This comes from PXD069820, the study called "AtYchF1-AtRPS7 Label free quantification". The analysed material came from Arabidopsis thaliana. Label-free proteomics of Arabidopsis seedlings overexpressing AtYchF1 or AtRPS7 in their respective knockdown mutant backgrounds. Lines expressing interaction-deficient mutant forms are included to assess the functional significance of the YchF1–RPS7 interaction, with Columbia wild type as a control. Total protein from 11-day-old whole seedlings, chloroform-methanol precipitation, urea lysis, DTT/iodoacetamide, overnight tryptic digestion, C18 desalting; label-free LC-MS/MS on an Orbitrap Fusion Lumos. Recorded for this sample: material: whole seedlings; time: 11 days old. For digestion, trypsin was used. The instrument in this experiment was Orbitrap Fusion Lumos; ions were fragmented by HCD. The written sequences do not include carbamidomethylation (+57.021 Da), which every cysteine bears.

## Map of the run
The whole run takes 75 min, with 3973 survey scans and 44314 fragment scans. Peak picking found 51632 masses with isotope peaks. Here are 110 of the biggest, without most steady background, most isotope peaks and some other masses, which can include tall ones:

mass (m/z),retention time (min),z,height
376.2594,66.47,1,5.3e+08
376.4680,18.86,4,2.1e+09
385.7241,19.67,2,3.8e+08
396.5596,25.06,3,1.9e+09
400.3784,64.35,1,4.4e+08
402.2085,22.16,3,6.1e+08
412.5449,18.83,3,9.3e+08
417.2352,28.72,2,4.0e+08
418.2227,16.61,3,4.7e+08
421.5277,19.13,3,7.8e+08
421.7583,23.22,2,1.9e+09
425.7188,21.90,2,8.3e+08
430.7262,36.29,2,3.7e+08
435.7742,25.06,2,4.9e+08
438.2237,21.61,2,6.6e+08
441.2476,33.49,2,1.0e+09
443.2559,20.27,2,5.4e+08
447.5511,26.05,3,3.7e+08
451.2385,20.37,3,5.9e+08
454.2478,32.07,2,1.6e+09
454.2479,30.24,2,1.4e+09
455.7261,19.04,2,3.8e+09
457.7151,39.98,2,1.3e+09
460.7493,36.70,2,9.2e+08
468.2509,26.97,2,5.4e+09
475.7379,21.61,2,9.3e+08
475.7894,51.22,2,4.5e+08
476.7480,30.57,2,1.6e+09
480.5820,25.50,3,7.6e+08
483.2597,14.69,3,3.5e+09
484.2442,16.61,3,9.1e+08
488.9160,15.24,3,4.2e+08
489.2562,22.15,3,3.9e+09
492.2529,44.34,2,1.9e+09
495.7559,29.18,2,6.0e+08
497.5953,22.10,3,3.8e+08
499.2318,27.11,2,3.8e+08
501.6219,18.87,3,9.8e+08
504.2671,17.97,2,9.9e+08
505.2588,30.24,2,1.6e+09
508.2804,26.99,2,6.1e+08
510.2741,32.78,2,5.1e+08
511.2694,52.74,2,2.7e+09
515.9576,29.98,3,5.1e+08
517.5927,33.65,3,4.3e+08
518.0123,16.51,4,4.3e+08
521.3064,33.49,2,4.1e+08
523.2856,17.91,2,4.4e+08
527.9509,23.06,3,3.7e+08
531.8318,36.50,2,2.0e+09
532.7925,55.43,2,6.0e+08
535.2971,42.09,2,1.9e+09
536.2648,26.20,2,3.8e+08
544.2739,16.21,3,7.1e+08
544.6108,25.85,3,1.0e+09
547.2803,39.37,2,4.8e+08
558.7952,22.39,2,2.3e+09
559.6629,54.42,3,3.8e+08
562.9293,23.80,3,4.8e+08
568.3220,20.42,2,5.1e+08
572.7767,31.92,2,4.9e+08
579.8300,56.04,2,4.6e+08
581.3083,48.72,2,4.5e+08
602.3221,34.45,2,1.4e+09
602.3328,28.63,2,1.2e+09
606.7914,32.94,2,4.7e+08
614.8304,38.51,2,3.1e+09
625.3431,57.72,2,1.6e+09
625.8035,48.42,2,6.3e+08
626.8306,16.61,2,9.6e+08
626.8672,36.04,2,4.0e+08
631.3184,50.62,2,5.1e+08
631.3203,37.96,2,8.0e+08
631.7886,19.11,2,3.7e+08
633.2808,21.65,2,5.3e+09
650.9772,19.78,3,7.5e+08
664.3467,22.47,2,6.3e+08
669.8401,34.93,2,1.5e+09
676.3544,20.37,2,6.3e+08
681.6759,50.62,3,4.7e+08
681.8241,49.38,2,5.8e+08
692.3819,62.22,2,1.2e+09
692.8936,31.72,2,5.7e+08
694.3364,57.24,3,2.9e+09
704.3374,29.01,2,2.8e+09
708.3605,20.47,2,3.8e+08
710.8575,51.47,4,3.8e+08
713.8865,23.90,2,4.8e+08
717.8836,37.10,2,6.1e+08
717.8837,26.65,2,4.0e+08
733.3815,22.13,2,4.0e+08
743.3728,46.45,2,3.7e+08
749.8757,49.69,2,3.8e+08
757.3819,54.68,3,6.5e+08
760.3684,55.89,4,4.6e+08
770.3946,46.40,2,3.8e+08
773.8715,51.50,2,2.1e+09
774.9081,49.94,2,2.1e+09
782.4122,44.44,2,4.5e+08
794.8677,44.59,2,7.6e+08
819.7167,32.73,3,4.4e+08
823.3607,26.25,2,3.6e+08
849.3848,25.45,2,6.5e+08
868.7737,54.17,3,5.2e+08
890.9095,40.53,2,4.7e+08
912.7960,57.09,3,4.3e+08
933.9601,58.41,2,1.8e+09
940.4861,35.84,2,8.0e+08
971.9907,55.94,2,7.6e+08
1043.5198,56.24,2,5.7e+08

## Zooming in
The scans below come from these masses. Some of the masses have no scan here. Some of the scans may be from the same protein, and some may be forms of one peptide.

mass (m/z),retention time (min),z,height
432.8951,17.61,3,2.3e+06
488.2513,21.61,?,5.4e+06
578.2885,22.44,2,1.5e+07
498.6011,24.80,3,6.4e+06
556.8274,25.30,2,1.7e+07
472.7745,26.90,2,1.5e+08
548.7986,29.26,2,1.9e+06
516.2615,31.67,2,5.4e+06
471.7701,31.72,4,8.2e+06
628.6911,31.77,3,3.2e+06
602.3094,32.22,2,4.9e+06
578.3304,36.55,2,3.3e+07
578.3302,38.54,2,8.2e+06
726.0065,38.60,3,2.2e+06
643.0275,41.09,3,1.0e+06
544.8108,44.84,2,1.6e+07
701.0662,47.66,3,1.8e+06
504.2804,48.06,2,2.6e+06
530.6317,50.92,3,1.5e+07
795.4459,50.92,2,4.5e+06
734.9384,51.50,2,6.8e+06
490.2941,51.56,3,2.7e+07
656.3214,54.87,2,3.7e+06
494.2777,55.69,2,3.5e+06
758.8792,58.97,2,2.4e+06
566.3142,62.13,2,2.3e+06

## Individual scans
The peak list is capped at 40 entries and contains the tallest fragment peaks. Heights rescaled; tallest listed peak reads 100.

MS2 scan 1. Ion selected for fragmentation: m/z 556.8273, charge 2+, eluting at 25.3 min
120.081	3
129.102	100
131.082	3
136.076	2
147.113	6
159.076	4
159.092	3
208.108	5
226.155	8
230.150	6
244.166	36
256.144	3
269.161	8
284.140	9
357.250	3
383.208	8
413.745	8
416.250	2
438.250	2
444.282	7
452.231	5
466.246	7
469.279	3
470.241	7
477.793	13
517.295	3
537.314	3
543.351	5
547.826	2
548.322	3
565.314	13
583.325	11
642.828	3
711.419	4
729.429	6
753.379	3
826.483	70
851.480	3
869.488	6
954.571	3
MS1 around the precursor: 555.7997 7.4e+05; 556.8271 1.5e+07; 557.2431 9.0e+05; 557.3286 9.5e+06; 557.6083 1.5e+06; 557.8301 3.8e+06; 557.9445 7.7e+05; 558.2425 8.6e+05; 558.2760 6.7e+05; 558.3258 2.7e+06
Possible sequences: {"GTKPWVSLPK": "99%"}
Peak assignments:
- y1-H2O, 129.102
- y7, 826.483
- y2, 244.166
- y8(2+), 477.793
- internal PWVSL, 583.325
- internal PW, 284.140
- b3-H2O, 269.161
- y7(2+), 413.745
- internal PWV, 383.208
- y2-H2O, 226.155
- internal PWVS, 470.241
- y4, 444.282
- y1, 147.113
- b8, 869.488
- y6, 729.429
- internal TK, 230.150
- y5, 543.351
- y6-H2O, 711.419
- b2, 159.076
- a2, 131.082
- y8-NH3(2+), 469.279
- b8-H2O, 851.480
- internal PW-CO, 256.144
- W immonium, 159.092
- y8, 954.571
- y3, 357.250
- parent-H2O(2+), 547.826

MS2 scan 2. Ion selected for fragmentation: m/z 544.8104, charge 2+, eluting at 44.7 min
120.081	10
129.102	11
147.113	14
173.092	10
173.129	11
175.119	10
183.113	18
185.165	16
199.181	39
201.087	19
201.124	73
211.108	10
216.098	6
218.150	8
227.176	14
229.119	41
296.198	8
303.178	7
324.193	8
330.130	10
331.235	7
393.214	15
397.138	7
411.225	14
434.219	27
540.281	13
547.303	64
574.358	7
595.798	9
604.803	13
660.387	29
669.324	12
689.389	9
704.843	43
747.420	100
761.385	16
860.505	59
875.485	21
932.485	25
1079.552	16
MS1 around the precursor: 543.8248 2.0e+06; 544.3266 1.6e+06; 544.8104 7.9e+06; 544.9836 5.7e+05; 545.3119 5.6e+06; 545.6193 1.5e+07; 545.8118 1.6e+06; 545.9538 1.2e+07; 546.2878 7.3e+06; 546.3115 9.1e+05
Possible sequences: {"EVISILMQR": "99%"}
Peak assignments:
- y6, 747.420
- a2, 201.124
- y4, 547.303
- y7, 860.505
- b2, 229.119
- y5, 660.387
- y3, 434.219
- b4-H2O, 411.225
- b2-H2O, 211.108
- y1, 175.119
- b3-H2O, 324.193
- y2, 303.178
Likely interfering peptide: ILAEEFGWDKDLAK, charge 3, m/z 545.62; its peaks: y1 147.113, y2 218.150, b2 227.176, y3 331.235, y5 574.358, y6 689.389, y8 932.485, y9 1079.552

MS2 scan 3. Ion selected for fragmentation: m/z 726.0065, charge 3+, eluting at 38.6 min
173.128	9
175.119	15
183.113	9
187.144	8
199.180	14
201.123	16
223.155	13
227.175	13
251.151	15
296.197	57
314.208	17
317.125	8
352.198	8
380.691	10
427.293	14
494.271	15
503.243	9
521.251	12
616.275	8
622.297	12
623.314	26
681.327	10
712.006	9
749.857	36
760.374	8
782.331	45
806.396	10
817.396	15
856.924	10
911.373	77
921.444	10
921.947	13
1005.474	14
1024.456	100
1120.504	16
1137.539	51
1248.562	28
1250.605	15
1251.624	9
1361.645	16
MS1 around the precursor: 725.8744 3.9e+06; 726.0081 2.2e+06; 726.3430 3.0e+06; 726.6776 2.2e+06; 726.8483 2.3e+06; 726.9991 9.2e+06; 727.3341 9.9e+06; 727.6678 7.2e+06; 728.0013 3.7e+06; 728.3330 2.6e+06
Possible sequences: {"[+43.0058]-GSFETIHIQDSTGHEFATR": "75%"}
Peak assignments:
- y13(2+), 749.857
- y11, 1248.562
- y5, 623.314
- y10, 1120.504
- y12, 1361.645
- y4, 494.271
- y7, 817.396
- y1, 175.119
- y9, 1005.474
- y16(2+) 13C, 921.947
- y12(2+), 681.327
- y6(2+), 380.691
- y16(2+), 921.444
- y15(2+), 856.924
- y14(2+), 806.396
- y9(2+), 503.243
- internal TIH, 352.198
- y11-NH3(2+), 616.275
- b3-H2O, 317.125
- y6, 760.374

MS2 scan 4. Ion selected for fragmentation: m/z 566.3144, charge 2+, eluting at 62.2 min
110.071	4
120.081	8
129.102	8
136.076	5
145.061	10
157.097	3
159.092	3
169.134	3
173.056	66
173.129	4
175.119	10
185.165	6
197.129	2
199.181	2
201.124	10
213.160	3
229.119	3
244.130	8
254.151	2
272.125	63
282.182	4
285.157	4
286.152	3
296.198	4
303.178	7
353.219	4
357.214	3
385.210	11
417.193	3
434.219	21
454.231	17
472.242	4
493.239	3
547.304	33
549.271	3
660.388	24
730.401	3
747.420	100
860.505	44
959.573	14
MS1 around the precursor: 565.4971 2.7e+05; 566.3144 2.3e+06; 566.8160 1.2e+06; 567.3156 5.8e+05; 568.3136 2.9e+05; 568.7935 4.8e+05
Against scan 2, the neutral mass is about 43.01 Da heavier. Shared peaks include that scan's y1, y2, y3, y4, y5, y6 and y7. Shifted by that mass: that scan's b2 to 272.125.
Possible sequences: {"[+43.0058]-EVISILMQR": "90%"}
Peak assignments:
- y6, 747.420
- b1, 173.056
- b2, 272.125
- y7, 860.505
- y4, 547.304
- y5, 660.388
- y3, 434.219
- b4-H2O, 454.231
- y8, 959.573
- b3, 385.210
- a1, 145.061
- internal IS, 201.124
- y1, 175.119
- a2, 244.130
- y2, 303.178
- internal VI-CO, 185.165
- b4, 472.242
- internal IS-CO, 173.129
- y2-NH3, 286.152
- a3, 357.214
- y6-NH3, 730.401
- internal VI, 213.160
- y3-NH3, 417.193

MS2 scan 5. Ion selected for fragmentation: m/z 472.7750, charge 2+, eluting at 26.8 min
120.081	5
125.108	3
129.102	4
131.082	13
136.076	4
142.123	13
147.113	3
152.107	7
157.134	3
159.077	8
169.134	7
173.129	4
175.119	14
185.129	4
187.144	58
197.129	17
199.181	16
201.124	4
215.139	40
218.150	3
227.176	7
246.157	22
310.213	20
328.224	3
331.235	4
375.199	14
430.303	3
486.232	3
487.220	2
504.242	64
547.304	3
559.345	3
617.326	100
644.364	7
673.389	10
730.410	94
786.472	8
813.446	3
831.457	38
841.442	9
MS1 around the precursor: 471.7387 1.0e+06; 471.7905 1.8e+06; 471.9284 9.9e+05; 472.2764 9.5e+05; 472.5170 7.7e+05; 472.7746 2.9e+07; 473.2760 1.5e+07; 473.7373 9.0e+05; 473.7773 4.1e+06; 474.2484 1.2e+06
Possible sequences: {"LTIIEEAR": "99%"}
Peak assignments:
- y5, 617.326
- y6, 730.410
- y4, 504.242
- a2, 187.144
- b2, 215.139
- y7, 831.457
- y2, 246.157
- b3-H2O, 310.213
- b2-H2O, 197.129
- internal II-CO, 199.181
- y1, 175.119
- y3, 375.199
- internal II, 227.176
- b3, 328.224
- y4-H2O, 486.232
- y7-H2O, 813.446
- y4-NH3, 487.220

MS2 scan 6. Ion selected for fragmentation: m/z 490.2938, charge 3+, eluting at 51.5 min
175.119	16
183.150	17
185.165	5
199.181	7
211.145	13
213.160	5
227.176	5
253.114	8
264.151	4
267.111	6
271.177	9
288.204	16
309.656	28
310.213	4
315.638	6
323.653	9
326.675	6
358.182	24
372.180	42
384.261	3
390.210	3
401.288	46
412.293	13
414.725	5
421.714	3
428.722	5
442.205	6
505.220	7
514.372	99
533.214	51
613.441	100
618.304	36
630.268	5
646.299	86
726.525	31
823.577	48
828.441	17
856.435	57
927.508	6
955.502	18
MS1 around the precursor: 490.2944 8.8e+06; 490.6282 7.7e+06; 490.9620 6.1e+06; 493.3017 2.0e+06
Possible sequences: {"SRECLPLVLIIR": "99%"}
Peak assignments:
- y5, 613.441
- y4, 514.372
- b5, 646.299
- b7, 856.435
- b4, 533.214
- y7, 823.577
- y3, 401.288
- b6(2+), 372.180
- a5, 618.304
- y6, 726.525
- b8, 955.502
- a7, 828.441
- internal LP-CO, 183.150
- y2, 288.204
- y1, 175.119
- y7(2+), 412.293
- internal LP, 211.145
- b5(2+), 323.653
- y2-NH3, 271.177
- a4, 505.220
- internal LI-CO, 199.181
- a8, 927.508
- b4(2+), 267.111
- internal LI, 227.176
- internal LV, 213.160
- internal LV-CO, 185.165
- b7(2+), 428.722
- internal PLV, 310.213
- y3-NH3, 384.261

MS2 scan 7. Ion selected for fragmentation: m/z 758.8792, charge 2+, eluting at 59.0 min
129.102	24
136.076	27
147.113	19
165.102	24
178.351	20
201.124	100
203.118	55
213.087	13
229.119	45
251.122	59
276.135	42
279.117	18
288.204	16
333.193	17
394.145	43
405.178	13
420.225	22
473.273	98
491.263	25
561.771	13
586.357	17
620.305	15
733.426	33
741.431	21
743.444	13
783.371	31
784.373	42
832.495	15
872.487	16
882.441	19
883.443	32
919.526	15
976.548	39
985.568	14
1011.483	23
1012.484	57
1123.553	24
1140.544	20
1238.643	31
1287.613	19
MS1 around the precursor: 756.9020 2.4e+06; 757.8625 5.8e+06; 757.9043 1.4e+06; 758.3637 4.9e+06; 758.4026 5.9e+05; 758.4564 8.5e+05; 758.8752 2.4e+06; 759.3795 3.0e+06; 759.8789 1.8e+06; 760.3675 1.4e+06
Possible sequences: {"FMDFGSVFLPSAAK": "99%"}
Peak assignments:
- y2-NH3, 201.124
- y5, 473.273
- a2, 251.122
- b3, 394.145
- y10, 976.548
- y7, 733.426
- y12, 1238.643
- y1-H2O, 129.102
- y1, 147.113
- b2, 279.117
- y6, 586.357
- y9, 919.526
- y8, 832.495
Likely interfering peptide: DIFQEVYEASWK, charge 2, m/z 757.86; its peaks: b2 229.119, y2 333.193, y3 420.225, y4 491.263, y5 620.305, y6 783.371, y7 882.441, y8 1011.483

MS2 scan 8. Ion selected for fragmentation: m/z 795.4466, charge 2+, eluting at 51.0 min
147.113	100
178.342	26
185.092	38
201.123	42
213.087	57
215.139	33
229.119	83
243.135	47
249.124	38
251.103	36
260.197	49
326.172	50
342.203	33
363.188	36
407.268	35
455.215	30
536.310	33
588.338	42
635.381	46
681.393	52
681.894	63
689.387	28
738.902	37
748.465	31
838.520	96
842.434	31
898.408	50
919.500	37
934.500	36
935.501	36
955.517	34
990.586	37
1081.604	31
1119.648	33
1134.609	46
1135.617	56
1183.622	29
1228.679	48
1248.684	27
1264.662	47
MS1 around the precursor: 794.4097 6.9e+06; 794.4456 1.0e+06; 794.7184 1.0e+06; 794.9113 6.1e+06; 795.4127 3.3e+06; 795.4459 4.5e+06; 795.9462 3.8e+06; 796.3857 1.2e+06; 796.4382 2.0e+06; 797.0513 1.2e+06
Possible sequences: {"LDLEENKIVEFIK": "99%"}
Peak assignments:
- y1, 147.113
- b2, 229.119
- y11(2+) 13C, 681.894
- y11(2+), 681.393
- y2, 260.197
- internal LE, 243.135
- y5, 635.381
- a2, 201.123
- y12(2+), 738.902
- y8, 990.586
- y3, 407.268
- b8, 955.517
- b3, 342.203
- internal LE-CO, 215.139
- y4, 536.310
- y9, 1119.648
- y6, 748.465
- b7, 842.434
- b10, 1183.622
- y10, 1248.684

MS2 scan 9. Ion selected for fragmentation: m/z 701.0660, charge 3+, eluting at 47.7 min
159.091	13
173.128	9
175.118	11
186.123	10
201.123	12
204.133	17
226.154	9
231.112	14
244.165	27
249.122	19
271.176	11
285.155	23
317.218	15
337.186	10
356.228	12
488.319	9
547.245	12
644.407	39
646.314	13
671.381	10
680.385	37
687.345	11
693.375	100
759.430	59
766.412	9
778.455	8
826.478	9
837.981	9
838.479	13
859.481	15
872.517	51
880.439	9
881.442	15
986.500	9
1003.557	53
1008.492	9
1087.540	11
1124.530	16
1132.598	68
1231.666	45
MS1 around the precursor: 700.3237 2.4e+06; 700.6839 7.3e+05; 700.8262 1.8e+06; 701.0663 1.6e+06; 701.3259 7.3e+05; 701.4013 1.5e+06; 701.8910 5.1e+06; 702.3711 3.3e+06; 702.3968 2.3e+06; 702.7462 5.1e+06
Possible sequences: {"LGNVYTIGK[+43.0058]GTKPWVSLPK": "25%", "LGNVYTIGKGTK[+43.0058]PWVSLPK": "10%"}
Peak assignments for the first candidate:
- y2, 244.165
- b3, 285.155
- y15(2+), 859.481
- W immonium, 159.091
- y2-H2O, 226.154
- y7, 826.478

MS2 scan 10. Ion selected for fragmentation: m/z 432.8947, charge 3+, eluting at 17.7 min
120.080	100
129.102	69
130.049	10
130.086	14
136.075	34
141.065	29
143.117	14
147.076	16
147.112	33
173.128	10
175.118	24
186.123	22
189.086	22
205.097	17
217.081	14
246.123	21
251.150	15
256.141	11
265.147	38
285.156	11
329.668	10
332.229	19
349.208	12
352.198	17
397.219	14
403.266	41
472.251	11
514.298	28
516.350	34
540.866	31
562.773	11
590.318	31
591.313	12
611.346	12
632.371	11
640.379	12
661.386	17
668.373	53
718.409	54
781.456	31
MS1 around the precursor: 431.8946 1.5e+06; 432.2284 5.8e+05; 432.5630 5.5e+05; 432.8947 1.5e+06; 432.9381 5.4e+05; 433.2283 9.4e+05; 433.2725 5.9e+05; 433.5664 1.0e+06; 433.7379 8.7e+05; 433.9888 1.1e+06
Possible sequences: {"HKGSFETIHIQ": "45%"}
Peak assignments:
- F immonium, 120.080
- y1, 147.076
- y3, 397.219
- y5, 611.346
- y1-NH3, 130.049

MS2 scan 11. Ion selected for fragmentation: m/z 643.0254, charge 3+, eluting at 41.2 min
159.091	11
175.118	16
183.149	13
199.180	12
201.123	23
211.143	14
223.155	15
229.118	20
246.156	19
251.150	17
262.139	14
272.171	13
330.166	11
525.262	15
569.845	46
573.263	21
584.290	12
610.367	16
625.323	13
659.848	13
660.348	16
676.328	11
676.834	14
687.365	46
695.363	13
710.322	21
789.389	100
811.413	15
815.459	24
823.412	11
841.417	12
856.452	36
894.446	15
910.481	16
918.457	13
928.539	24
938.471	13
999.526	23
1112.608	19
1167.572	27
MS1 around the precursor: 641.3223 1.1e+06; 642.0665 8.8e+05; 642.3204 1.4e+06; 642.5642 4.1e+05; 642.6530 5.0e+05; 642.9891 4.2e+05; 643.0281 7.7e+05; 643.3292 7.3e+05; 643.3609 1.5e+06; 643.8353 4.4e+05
Possible sequences: {"[+43.0058]-TIRYPDPLIKPNDTIK": "25%"}
Peak assignments:
- b6, 789.389
- y10(2+), 569.845
- y6, 687.365
- y8, 928.539
- y7, 815.459
- b8, 999.526
- b9, 1112.608
- internal DTI, 330.166

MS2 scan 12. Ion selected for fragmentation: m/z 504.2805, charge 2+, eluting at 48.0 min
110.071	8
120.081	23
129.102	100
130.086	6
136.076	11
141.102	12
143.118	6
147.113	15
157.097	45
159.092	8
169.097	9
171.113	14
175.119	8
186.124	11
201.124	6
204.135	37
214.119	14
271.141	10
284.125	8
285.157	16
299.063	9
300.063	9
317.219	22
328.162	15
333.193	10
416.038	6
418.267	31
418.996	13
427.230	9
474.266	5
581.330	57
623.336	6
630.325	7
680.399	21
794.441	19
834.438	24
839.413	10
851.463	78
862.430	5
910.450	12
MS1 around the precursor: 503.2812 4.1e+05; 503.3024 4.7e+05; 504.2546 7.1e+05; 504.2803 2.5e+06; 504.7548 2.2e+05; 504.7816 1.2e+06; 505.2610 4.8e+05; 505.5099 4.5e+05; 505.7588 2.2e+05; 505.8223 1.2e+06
Possible sequences: {"[+43.0058]-LGNVYTIGK": "85%"}
Peak assignments:
- a1, 129.102
- y8, 851.463
- y5, 581.330
- b1, 157.097
- y2, 204.135
- y4, 418.267
- y8-NH3, 834.438
- y3, 317.219
- y6, 680.399
- y7, 794.441
- b3, 328.162
- y1, 147.113
- internal IG, 171.113
- b2, 214.119
- a2, 186.124
- Y immonium, 136.076
- internal GNV, 271.141
- b4, 427.230
- y4-NH3(2+), 201.124
- y1-NH3, 130.086
- internal IG-CO, 143.118

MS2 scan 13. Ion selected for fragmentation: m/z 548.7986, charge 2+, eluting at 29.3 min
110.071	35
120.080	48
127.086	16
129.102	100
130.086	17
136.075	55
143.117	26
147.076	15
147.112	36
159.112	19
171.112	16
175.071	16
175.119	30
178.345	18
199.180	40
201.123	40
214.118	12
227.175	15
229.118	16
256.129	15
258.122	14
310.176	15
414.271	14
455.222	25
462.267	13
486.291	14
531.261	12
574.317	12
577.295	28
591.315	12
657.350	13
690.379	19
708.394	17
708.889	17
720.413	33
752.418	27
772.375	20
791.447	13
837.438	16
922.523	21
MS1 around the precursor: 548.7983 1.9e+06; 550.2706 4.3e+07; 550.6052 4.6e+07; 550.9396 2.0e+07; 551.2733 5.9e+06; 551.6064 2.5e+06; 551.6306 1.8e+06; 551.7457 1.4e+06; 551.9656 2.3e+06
Possible sequences: {"SSGIETVIYK": "90%"}
Peak assignments:
- y1-H2O, 129.102
- Y immonium, 136.075
- y1, 147.112
- y6, 752.418
- y8, 922.523
- y1-NH3, 130.086
- b2, 175.071
- a2, 147.076
- y2, 310.176

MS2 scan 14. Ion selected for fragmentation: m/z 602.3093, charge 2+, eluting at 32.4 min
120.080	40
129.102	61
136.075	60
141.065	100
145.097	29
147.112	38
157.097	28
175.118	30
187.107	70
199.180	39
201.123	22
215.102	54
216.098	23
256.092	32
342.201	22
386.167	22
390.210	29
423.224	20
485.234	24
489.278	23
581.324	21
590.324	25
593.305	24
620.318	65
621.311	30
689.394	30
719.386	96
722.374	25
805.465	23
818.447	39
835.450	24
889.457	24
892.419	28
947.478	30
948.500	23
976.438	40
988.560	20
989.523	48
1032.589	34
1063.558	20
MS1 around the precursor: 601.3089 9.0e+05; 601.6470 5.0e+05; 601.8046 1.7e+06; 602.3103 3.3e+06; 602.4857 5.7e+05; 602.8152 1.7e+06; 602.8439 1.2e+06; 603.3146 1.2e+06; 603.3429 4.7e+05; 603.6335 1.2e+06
Possible sequences: {"DVGNVVMVTGGR": "99%"}
Peak assignments:
- y7, 719.386
- a2, 187.107
- y6, 620.318
- b2, 215.102
- y10, 989.523
- y8, 818.447
- y1, 175.118
- y4, 390.210
- parent-H2O(2+), 593.305
- b5, 485.234
- internal TGG, 216.098
- y5, 489.278
- b4, 386.167

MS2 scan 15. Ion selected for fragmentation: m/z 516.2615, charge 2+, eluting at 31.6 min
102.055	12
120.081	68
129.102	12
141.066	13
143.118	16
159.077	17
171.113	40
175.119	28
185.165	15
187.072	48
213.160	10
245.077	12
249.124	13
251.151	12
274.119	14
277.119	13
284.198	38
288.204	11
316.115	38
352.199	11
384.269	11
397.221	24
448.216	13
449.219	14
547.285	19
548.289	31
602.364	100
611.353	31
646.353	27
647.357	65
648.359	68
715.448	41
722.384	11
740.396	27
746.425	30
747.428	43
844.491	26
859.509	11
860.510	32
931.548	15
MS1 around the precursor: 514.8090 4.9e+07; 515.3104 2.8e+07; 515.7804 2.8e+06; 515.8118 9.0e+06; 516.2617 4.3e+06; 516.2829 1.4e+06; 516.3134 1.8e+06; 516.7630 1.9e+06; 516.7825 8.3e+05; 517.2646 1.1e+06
Possible sequences: {"GSFETIHIQ": "75%"}
Peak assignments:
- F immonium, 120.081
- y5, 611.353
- y6, 740.396
- y3, 397.221
- b3-H2O, 274.119
- E immonium, 102.055
- y6-H2O, 722.384

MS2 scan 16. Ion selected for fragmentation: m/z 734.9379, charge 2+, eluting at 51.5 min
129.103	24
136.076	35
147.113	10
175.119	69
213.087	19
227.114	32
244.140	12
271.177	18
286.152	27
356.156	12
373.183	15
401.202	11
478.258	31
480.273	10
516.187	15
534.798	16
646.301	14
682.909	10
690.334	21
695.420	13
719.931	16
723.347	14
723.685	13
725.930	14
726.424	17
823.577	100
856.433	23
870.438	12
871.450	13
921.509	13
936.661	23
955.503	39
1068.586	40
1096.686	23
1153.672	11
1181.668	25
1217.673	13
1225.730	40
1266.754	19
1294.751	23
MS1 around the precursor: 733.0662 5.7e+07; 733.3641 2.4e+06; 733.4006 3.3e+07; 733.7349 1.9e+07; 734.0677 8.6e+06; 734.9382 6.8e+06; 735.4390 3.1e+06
Same neutral mass as scan 6, at another charge and at about the same time. Shared peaks include that scan's b5, b7, b8, y1 and y7.
Possible sequences: {"SRECLPLVLIIR": "99%"}
Peak assignments:
- y7, 823.577
- y1, 175.119
- b9, 1068.586
- y10, 1225.730
- b8, 955.503
- b2-NH3, 227.114
- b8(2+), 478.258
- internal RE, 286.152
- b10, 1181.668
- b11, 1294.751
- y8, 936.661
- y9, 1096.686
- b7, 856.433
- a11, 1266.754
- y2-NH3, 271.177
- parent-NH3(2+), 726.424
- b9(2+), 534.798
- b3, 373.183
- b4-NH3, 516.187
- b5, 646.301
- parent-H2O(2+), 725.930
- b3-NH3, 356.156
- b2, 244.140
- a10, 1153.672
- y11-NH3(2+), 682.909

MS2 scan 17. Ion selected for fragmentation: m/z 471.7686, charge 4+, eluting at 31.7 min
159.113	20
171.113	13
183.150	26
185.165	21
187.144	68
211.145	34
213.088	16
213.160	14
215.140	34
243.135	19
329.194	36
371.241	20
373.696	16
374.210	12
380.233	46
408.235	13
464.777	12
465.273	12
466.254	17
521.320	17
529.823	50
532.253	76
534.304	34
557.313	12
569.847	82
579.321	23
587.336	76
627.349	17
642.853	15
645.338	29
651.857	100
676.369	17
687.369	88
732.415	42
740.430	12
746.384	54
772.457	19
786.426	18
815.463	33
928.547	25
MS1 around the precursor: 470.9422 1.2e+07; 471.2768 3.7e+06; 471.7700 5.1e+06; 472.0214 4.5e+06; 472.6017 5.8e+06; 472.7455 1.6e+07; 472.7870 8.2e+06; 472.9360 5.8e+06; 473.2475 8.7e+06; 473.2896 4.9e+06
Possible sequences: {"TIRYPDPLIKPNDTIK": "99%"}
Peak assignments:
- y6, 687.369
- y10(2+), 569.847
- internal RYPD, 532.253
- a2, 187.144
- b6, 746.384
- y10(3+), 380.233
- internal PL, 211.145
- b4, 534.304
- b2, 215.140
- y7, 815.463
- internal PL-CO, 183.150
- y8, 928.547
- b3, 371.241
- y9(2+), 521.320
- b6(2+), 373.696
- internal PD, 213.088
- y7(2+), 408.235
- y14(3+), 557.313
- y8(2+), 464.777

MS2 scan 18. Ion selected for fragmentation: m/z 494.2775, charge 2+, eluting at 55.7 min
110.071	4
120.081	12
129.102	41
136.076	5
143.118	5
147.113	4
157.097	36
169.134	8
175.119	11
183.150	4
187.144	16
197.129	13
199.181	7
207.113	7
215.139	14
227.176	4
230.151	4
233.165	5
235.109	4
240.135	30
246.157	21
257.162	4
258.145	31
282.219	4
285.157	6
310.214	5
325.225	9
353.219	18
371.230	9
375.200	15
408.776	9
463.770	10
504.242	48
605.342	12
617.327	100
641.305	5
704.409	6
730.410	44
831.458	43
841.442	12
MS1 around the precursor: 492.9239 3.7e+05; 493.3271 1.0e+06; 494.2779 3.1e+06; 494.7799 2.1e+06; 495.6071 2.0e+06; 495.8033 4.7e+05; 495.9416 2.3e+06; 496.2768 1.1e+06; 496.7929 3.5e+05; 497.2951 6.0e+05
Against scan 5, the neutral mass is about 43.00 Da heavier. Shared peaks include scan 5's y1, y2, y3, y4, y5, y6 and y7. Shifted by that mass: scan 5's b2 to 258.145, b3 to 371.230.
Possible sequences: {"[+43.0058]-LTIIEEAR": "90%"}
Peak assignments:
- y5, 617.327
- y4, 504.242
- y6, 730.410
- y7, 831.458
- a1, 129.102
- b1, 157.097
- b2, 258.145
- b2-H2O, 240.135
- y2, 246.157
- b3-H2O, 353.219
- internal TI-CO, 187.144
- y3, 375.200
- internal TI, 215.139
- internal TI-H2O, 197.129
- y1, 175.119
- b3, 371.230
- internal II-CO, 199.181
- a2, 230.151
- internal II, 227.176

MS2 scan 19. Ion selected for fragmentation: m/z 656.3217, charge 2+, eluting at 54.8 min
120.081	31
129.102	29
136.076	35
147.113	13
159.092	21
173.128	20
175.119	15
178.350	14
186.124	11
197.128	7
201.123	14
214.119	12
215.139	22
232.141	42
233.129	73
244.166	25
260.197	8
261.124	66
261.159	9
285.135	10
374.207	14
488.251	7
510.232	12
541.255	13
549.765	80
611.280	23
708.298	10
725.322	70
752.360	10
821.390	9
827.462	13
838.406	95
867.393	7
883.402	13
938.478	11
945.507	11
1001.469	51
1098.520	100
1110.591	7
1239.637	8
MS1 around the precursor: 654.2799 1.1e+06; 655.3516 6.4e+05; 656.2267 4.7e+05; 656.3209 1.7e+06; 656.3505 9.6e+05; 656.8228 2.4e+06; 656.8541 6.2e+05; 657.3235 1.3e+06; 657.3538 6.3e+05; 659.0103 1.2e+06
Possible sequences: {"[+43.0058]-GIPYLNTYDGR": "85%"}
Peak assignments:
- y9, 1098.520
- y7, 838.406
- y9(2+), 549.765
- internal PY-CO, 233.129
- y6, 725.322
- internal PY, 261.124
- y8, 1001.469
- y2, 232.141
- Y immonium, 136.076
- y5, 611.280
- y1, 175.119
- internal IPY, 374.207
- y9-NH3(2+), 541.255
- b2, 214.119
- y4, 510.232
- a2, 186.124
- internal PYLNTY, 752.360
- y6-NH3, 708.298
- internal PYLN, 488.251

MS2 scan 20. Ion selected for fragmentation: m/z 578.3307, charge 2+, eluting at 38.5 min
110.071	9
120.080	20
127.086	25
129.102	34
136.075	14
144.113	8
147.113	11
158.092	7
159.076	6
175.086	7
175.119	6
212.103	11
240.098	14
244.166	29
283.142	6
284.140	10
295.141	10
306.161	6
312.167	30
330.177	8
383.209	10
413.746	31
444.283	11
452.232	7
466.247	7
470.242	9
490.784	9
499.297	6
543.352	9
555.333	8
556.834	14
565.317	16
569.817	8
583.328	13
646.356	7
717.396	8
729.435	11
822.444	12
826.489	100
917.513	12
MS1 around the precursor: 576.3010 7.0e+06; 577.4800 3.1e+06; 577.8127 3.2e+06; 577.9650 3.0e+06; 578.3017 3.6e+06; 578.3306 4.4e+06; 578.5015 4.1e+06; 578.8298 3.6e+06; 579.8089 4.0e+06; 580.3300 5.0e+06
Compared with scan 1, this peptide measures about 43.01 Da heavier. The peaks in common include scan 1's b2, y1, y2, y4, y5, y6, y7 and y7(2+). Moved by the same mass, divided by the ion's charge: scan 1's y8(2+) to 499.297.
Possible sequences: {"GTK[+43.0058]PWVSLPK": "90%"}
Peak assignments:
- y7, 826.489
- y1-H2O, 129.102
- y7(2+), 413.746
- b3-H2O, 312.167
- y2, 244.166
- internal PWVSL, 583.328
- y6, 729.435
- y4, 444.283
- y1, 147.113
- internal PW, 284.140
- internal PWV, 383.209
- y5, 543.352
- internal PWVS, 470.242
- y8-NH3(2+), 490.784
- b3, 330.177
- parent-NH3(2+), 569.817
- y8(2+), 499.297
- b2, 159.076

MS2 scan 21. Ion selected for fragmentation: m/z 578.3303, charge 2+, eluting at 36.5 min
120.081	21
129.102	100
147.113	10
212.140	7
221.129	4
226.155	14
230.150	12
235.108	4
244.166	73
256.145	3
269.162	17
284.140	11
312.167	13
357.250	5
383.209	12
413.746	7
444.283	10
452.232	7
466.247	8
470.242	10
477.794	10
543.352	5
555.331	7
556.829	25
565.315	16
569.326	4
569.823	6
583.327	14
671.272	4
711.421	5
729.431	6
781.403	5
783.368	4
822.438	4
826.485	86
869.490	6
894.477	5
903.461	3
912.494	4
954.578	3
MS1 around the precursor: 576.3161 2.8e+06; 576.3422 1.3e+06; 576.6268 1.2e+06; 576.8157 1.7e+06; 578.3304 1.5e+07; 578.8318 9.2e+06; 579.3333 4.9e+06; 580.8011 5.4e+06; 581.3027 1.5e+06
The same precursor as scan 20, but 2 min earlier. A modification may sit on another residue here, which would move the fragments between the two sites. Shared peaks include that scan's y1, y2, y4, y5, y6, y7 and y7(2+).
Possible sequences: {"[+43.0058]-GTKPWVSLPK": "85%"}
Peak assignments:
- y1-H2O, 129.102
- y7, 826.485
- y2, 244.166
- internal PWVSL, 583.327
- y2-H2O, 226.155
- b3-H2O, 312.167
- internal TK, 230.150
- internal PWV, 383.209
- internal PW, 284.140
- y4, 444.283
- y8(2+), 477.794
- internal PWVS, 470.242
- y1, 147.113
- y7(2+), 413.746
- internal TK-H2O, 212.140
- y6, 729.431
- parent-NH3(2+), 569.823
- y6-H2O, 711.421
- y3, 357.250
- b8-H2O, 894.477
- y5, 543.352
- b7-H2O, 781.403
- parent-H2O(2+), 569.326
- b8, 912.494
- internal PW-CO, 256.145
- y8, 954.578

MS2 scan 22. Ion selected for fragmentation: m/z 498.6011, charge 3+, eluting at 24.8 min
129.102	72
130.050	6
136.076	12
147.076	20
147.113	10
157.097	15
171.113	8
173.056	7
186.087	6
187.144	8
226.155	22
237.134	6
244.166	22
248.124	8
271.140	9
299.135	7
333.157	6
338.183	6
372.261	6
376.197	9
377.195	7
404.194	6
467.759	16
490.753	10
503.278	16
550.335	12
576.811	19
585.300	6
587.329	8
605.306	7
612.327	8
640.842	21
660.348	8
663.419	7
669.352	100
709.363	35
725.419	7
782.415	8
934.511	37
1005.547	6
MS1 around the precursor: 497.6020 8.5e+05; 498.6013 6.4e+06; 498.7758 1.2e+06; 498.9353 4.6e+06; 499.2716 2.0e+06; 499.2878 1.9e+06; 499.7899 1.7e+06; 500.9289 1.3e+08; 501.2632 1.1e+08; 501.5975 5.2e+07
Possible sequences: {"[+43.0058]-LGGAFAPKPSSGPHK": "75%", "[+43.0058]-LGGAFAPKPSSGHPK": "5%"}
Peak assignments for the first candidate:
- y14(2+), 669.352
- a1, 129.102
- y9, 934.511
- y7, 709.363
- internal PK, 226.155
- y13(2+), 640.842
- y11(2+), 576.811
- y9(2+), 467.759
- y10(2+), 503.278
- b1, 157.097
- y1, 147.113
- b3, 271.140
- y14-H2O(2+), 660.348
- y12(2+), 612.327
- y10, 1005.547
- internal GGAF, 333.157
- internal GGA, 186.087

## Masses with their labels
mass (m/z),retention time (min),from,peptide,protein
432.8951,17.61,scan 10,HKGSFETIHIQ (only a guess),"RPS4A (or a close relative), if the peptide is right"
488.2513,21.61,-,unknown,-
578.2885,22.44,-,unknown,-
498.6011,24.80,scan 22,[+43.0058]-LGGAFAPKPSSGPHK (uncertain),"RPS4A (or a close relative), if the peptide is right"
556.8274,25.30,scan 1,GTKPWVSLPK,RPS4A (or a close relative)
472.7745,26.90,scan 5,LTIIEEAR,RPS4A (or a close relative)
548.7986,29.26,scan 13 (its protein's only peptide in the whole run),SSGIETVIYK,Uncharacterized protein (A0A5S9XZC8) (rests on one peptide)
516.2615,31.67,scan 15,GSFETIHIQ (uncertain),"RPS4A (or a close relative), if the peptide is right"
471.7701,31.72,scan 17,TIRYPDPLIKPNDTIK,RPS4A (or a close relative)
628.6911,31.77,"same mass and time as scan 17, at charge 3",TIRYPDPLIKPNDTIK,RPS4A (or a close relative)
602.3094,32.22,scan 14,DVGNVVMVTGGR,RPS4A (or a close relative)
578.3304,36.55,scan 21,[+43.0058]-GTKPWVSLPK,RPS4A (or a close relative)
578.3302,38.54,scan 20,GTK[+43.0058]PWVSLPK,RPS4A (or a close relative)
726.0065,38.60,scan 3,[+43.0058]-GSFETIHIQDSTGHEFATR (uncertain),"RPS4A (or a close relative), if the peptide is right"
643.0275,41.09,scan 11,[+43.0058]-TIRYPDPLIKPNDTIK (only a guess),"RPS4A (or a close relative), if the peptide is right"
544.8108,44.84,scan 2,EVISILMQR,RPS4A (or a close relative)
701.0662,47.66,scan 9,LGNVYTIGK[+43.0058]GTKPWVSLPK (only a guess),"RPS4A (or a close relative), if the peptide is right"
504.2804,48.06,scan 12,[+43.0058]-LGNVYTIGK,RPS4A (or a close relative)
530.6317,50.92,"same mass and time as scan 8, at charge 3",LDLEENKIVEFIK,RPS4A (or a close relative)
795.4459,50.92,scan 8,LDLEENKIVEFIK,RPS4A (or a close relative)
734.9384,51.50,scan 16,SRECLPLVLIIR,RPS4A (or a close relative)
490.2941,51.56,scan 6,SRECLPLVLIIR,RPS4A (or a close relative)
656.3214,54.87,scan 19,[+43.0058]-GIPYLNTYDGR,RPS4A (or a close relative)
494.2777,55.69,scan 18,[+43.0058]-LTIIEEAR,RPS4A (or a close relative)
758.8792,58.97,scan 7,FMDFGSVFLPSAAK,TSN1
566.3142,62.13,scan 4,[+43.0058]-EVISILMQR,RPS4A (or a close relative)

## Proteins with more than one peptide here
- Scans 1, 2, 4, 5, 6, 8, 12, 14, 16, 17, 18, 19, 20 and 21: 9 peptides of Small ribosomal subunit protein eS4z (RPS4A, Q93VH9). These scans cover residues 38-49, 60-68, 135-174, 176-187, 222-240 and 246-253 of its 261 residues. Each could also come from a close relative. Scans 3, 9, 10, 11, 15 and 22 may belong here too.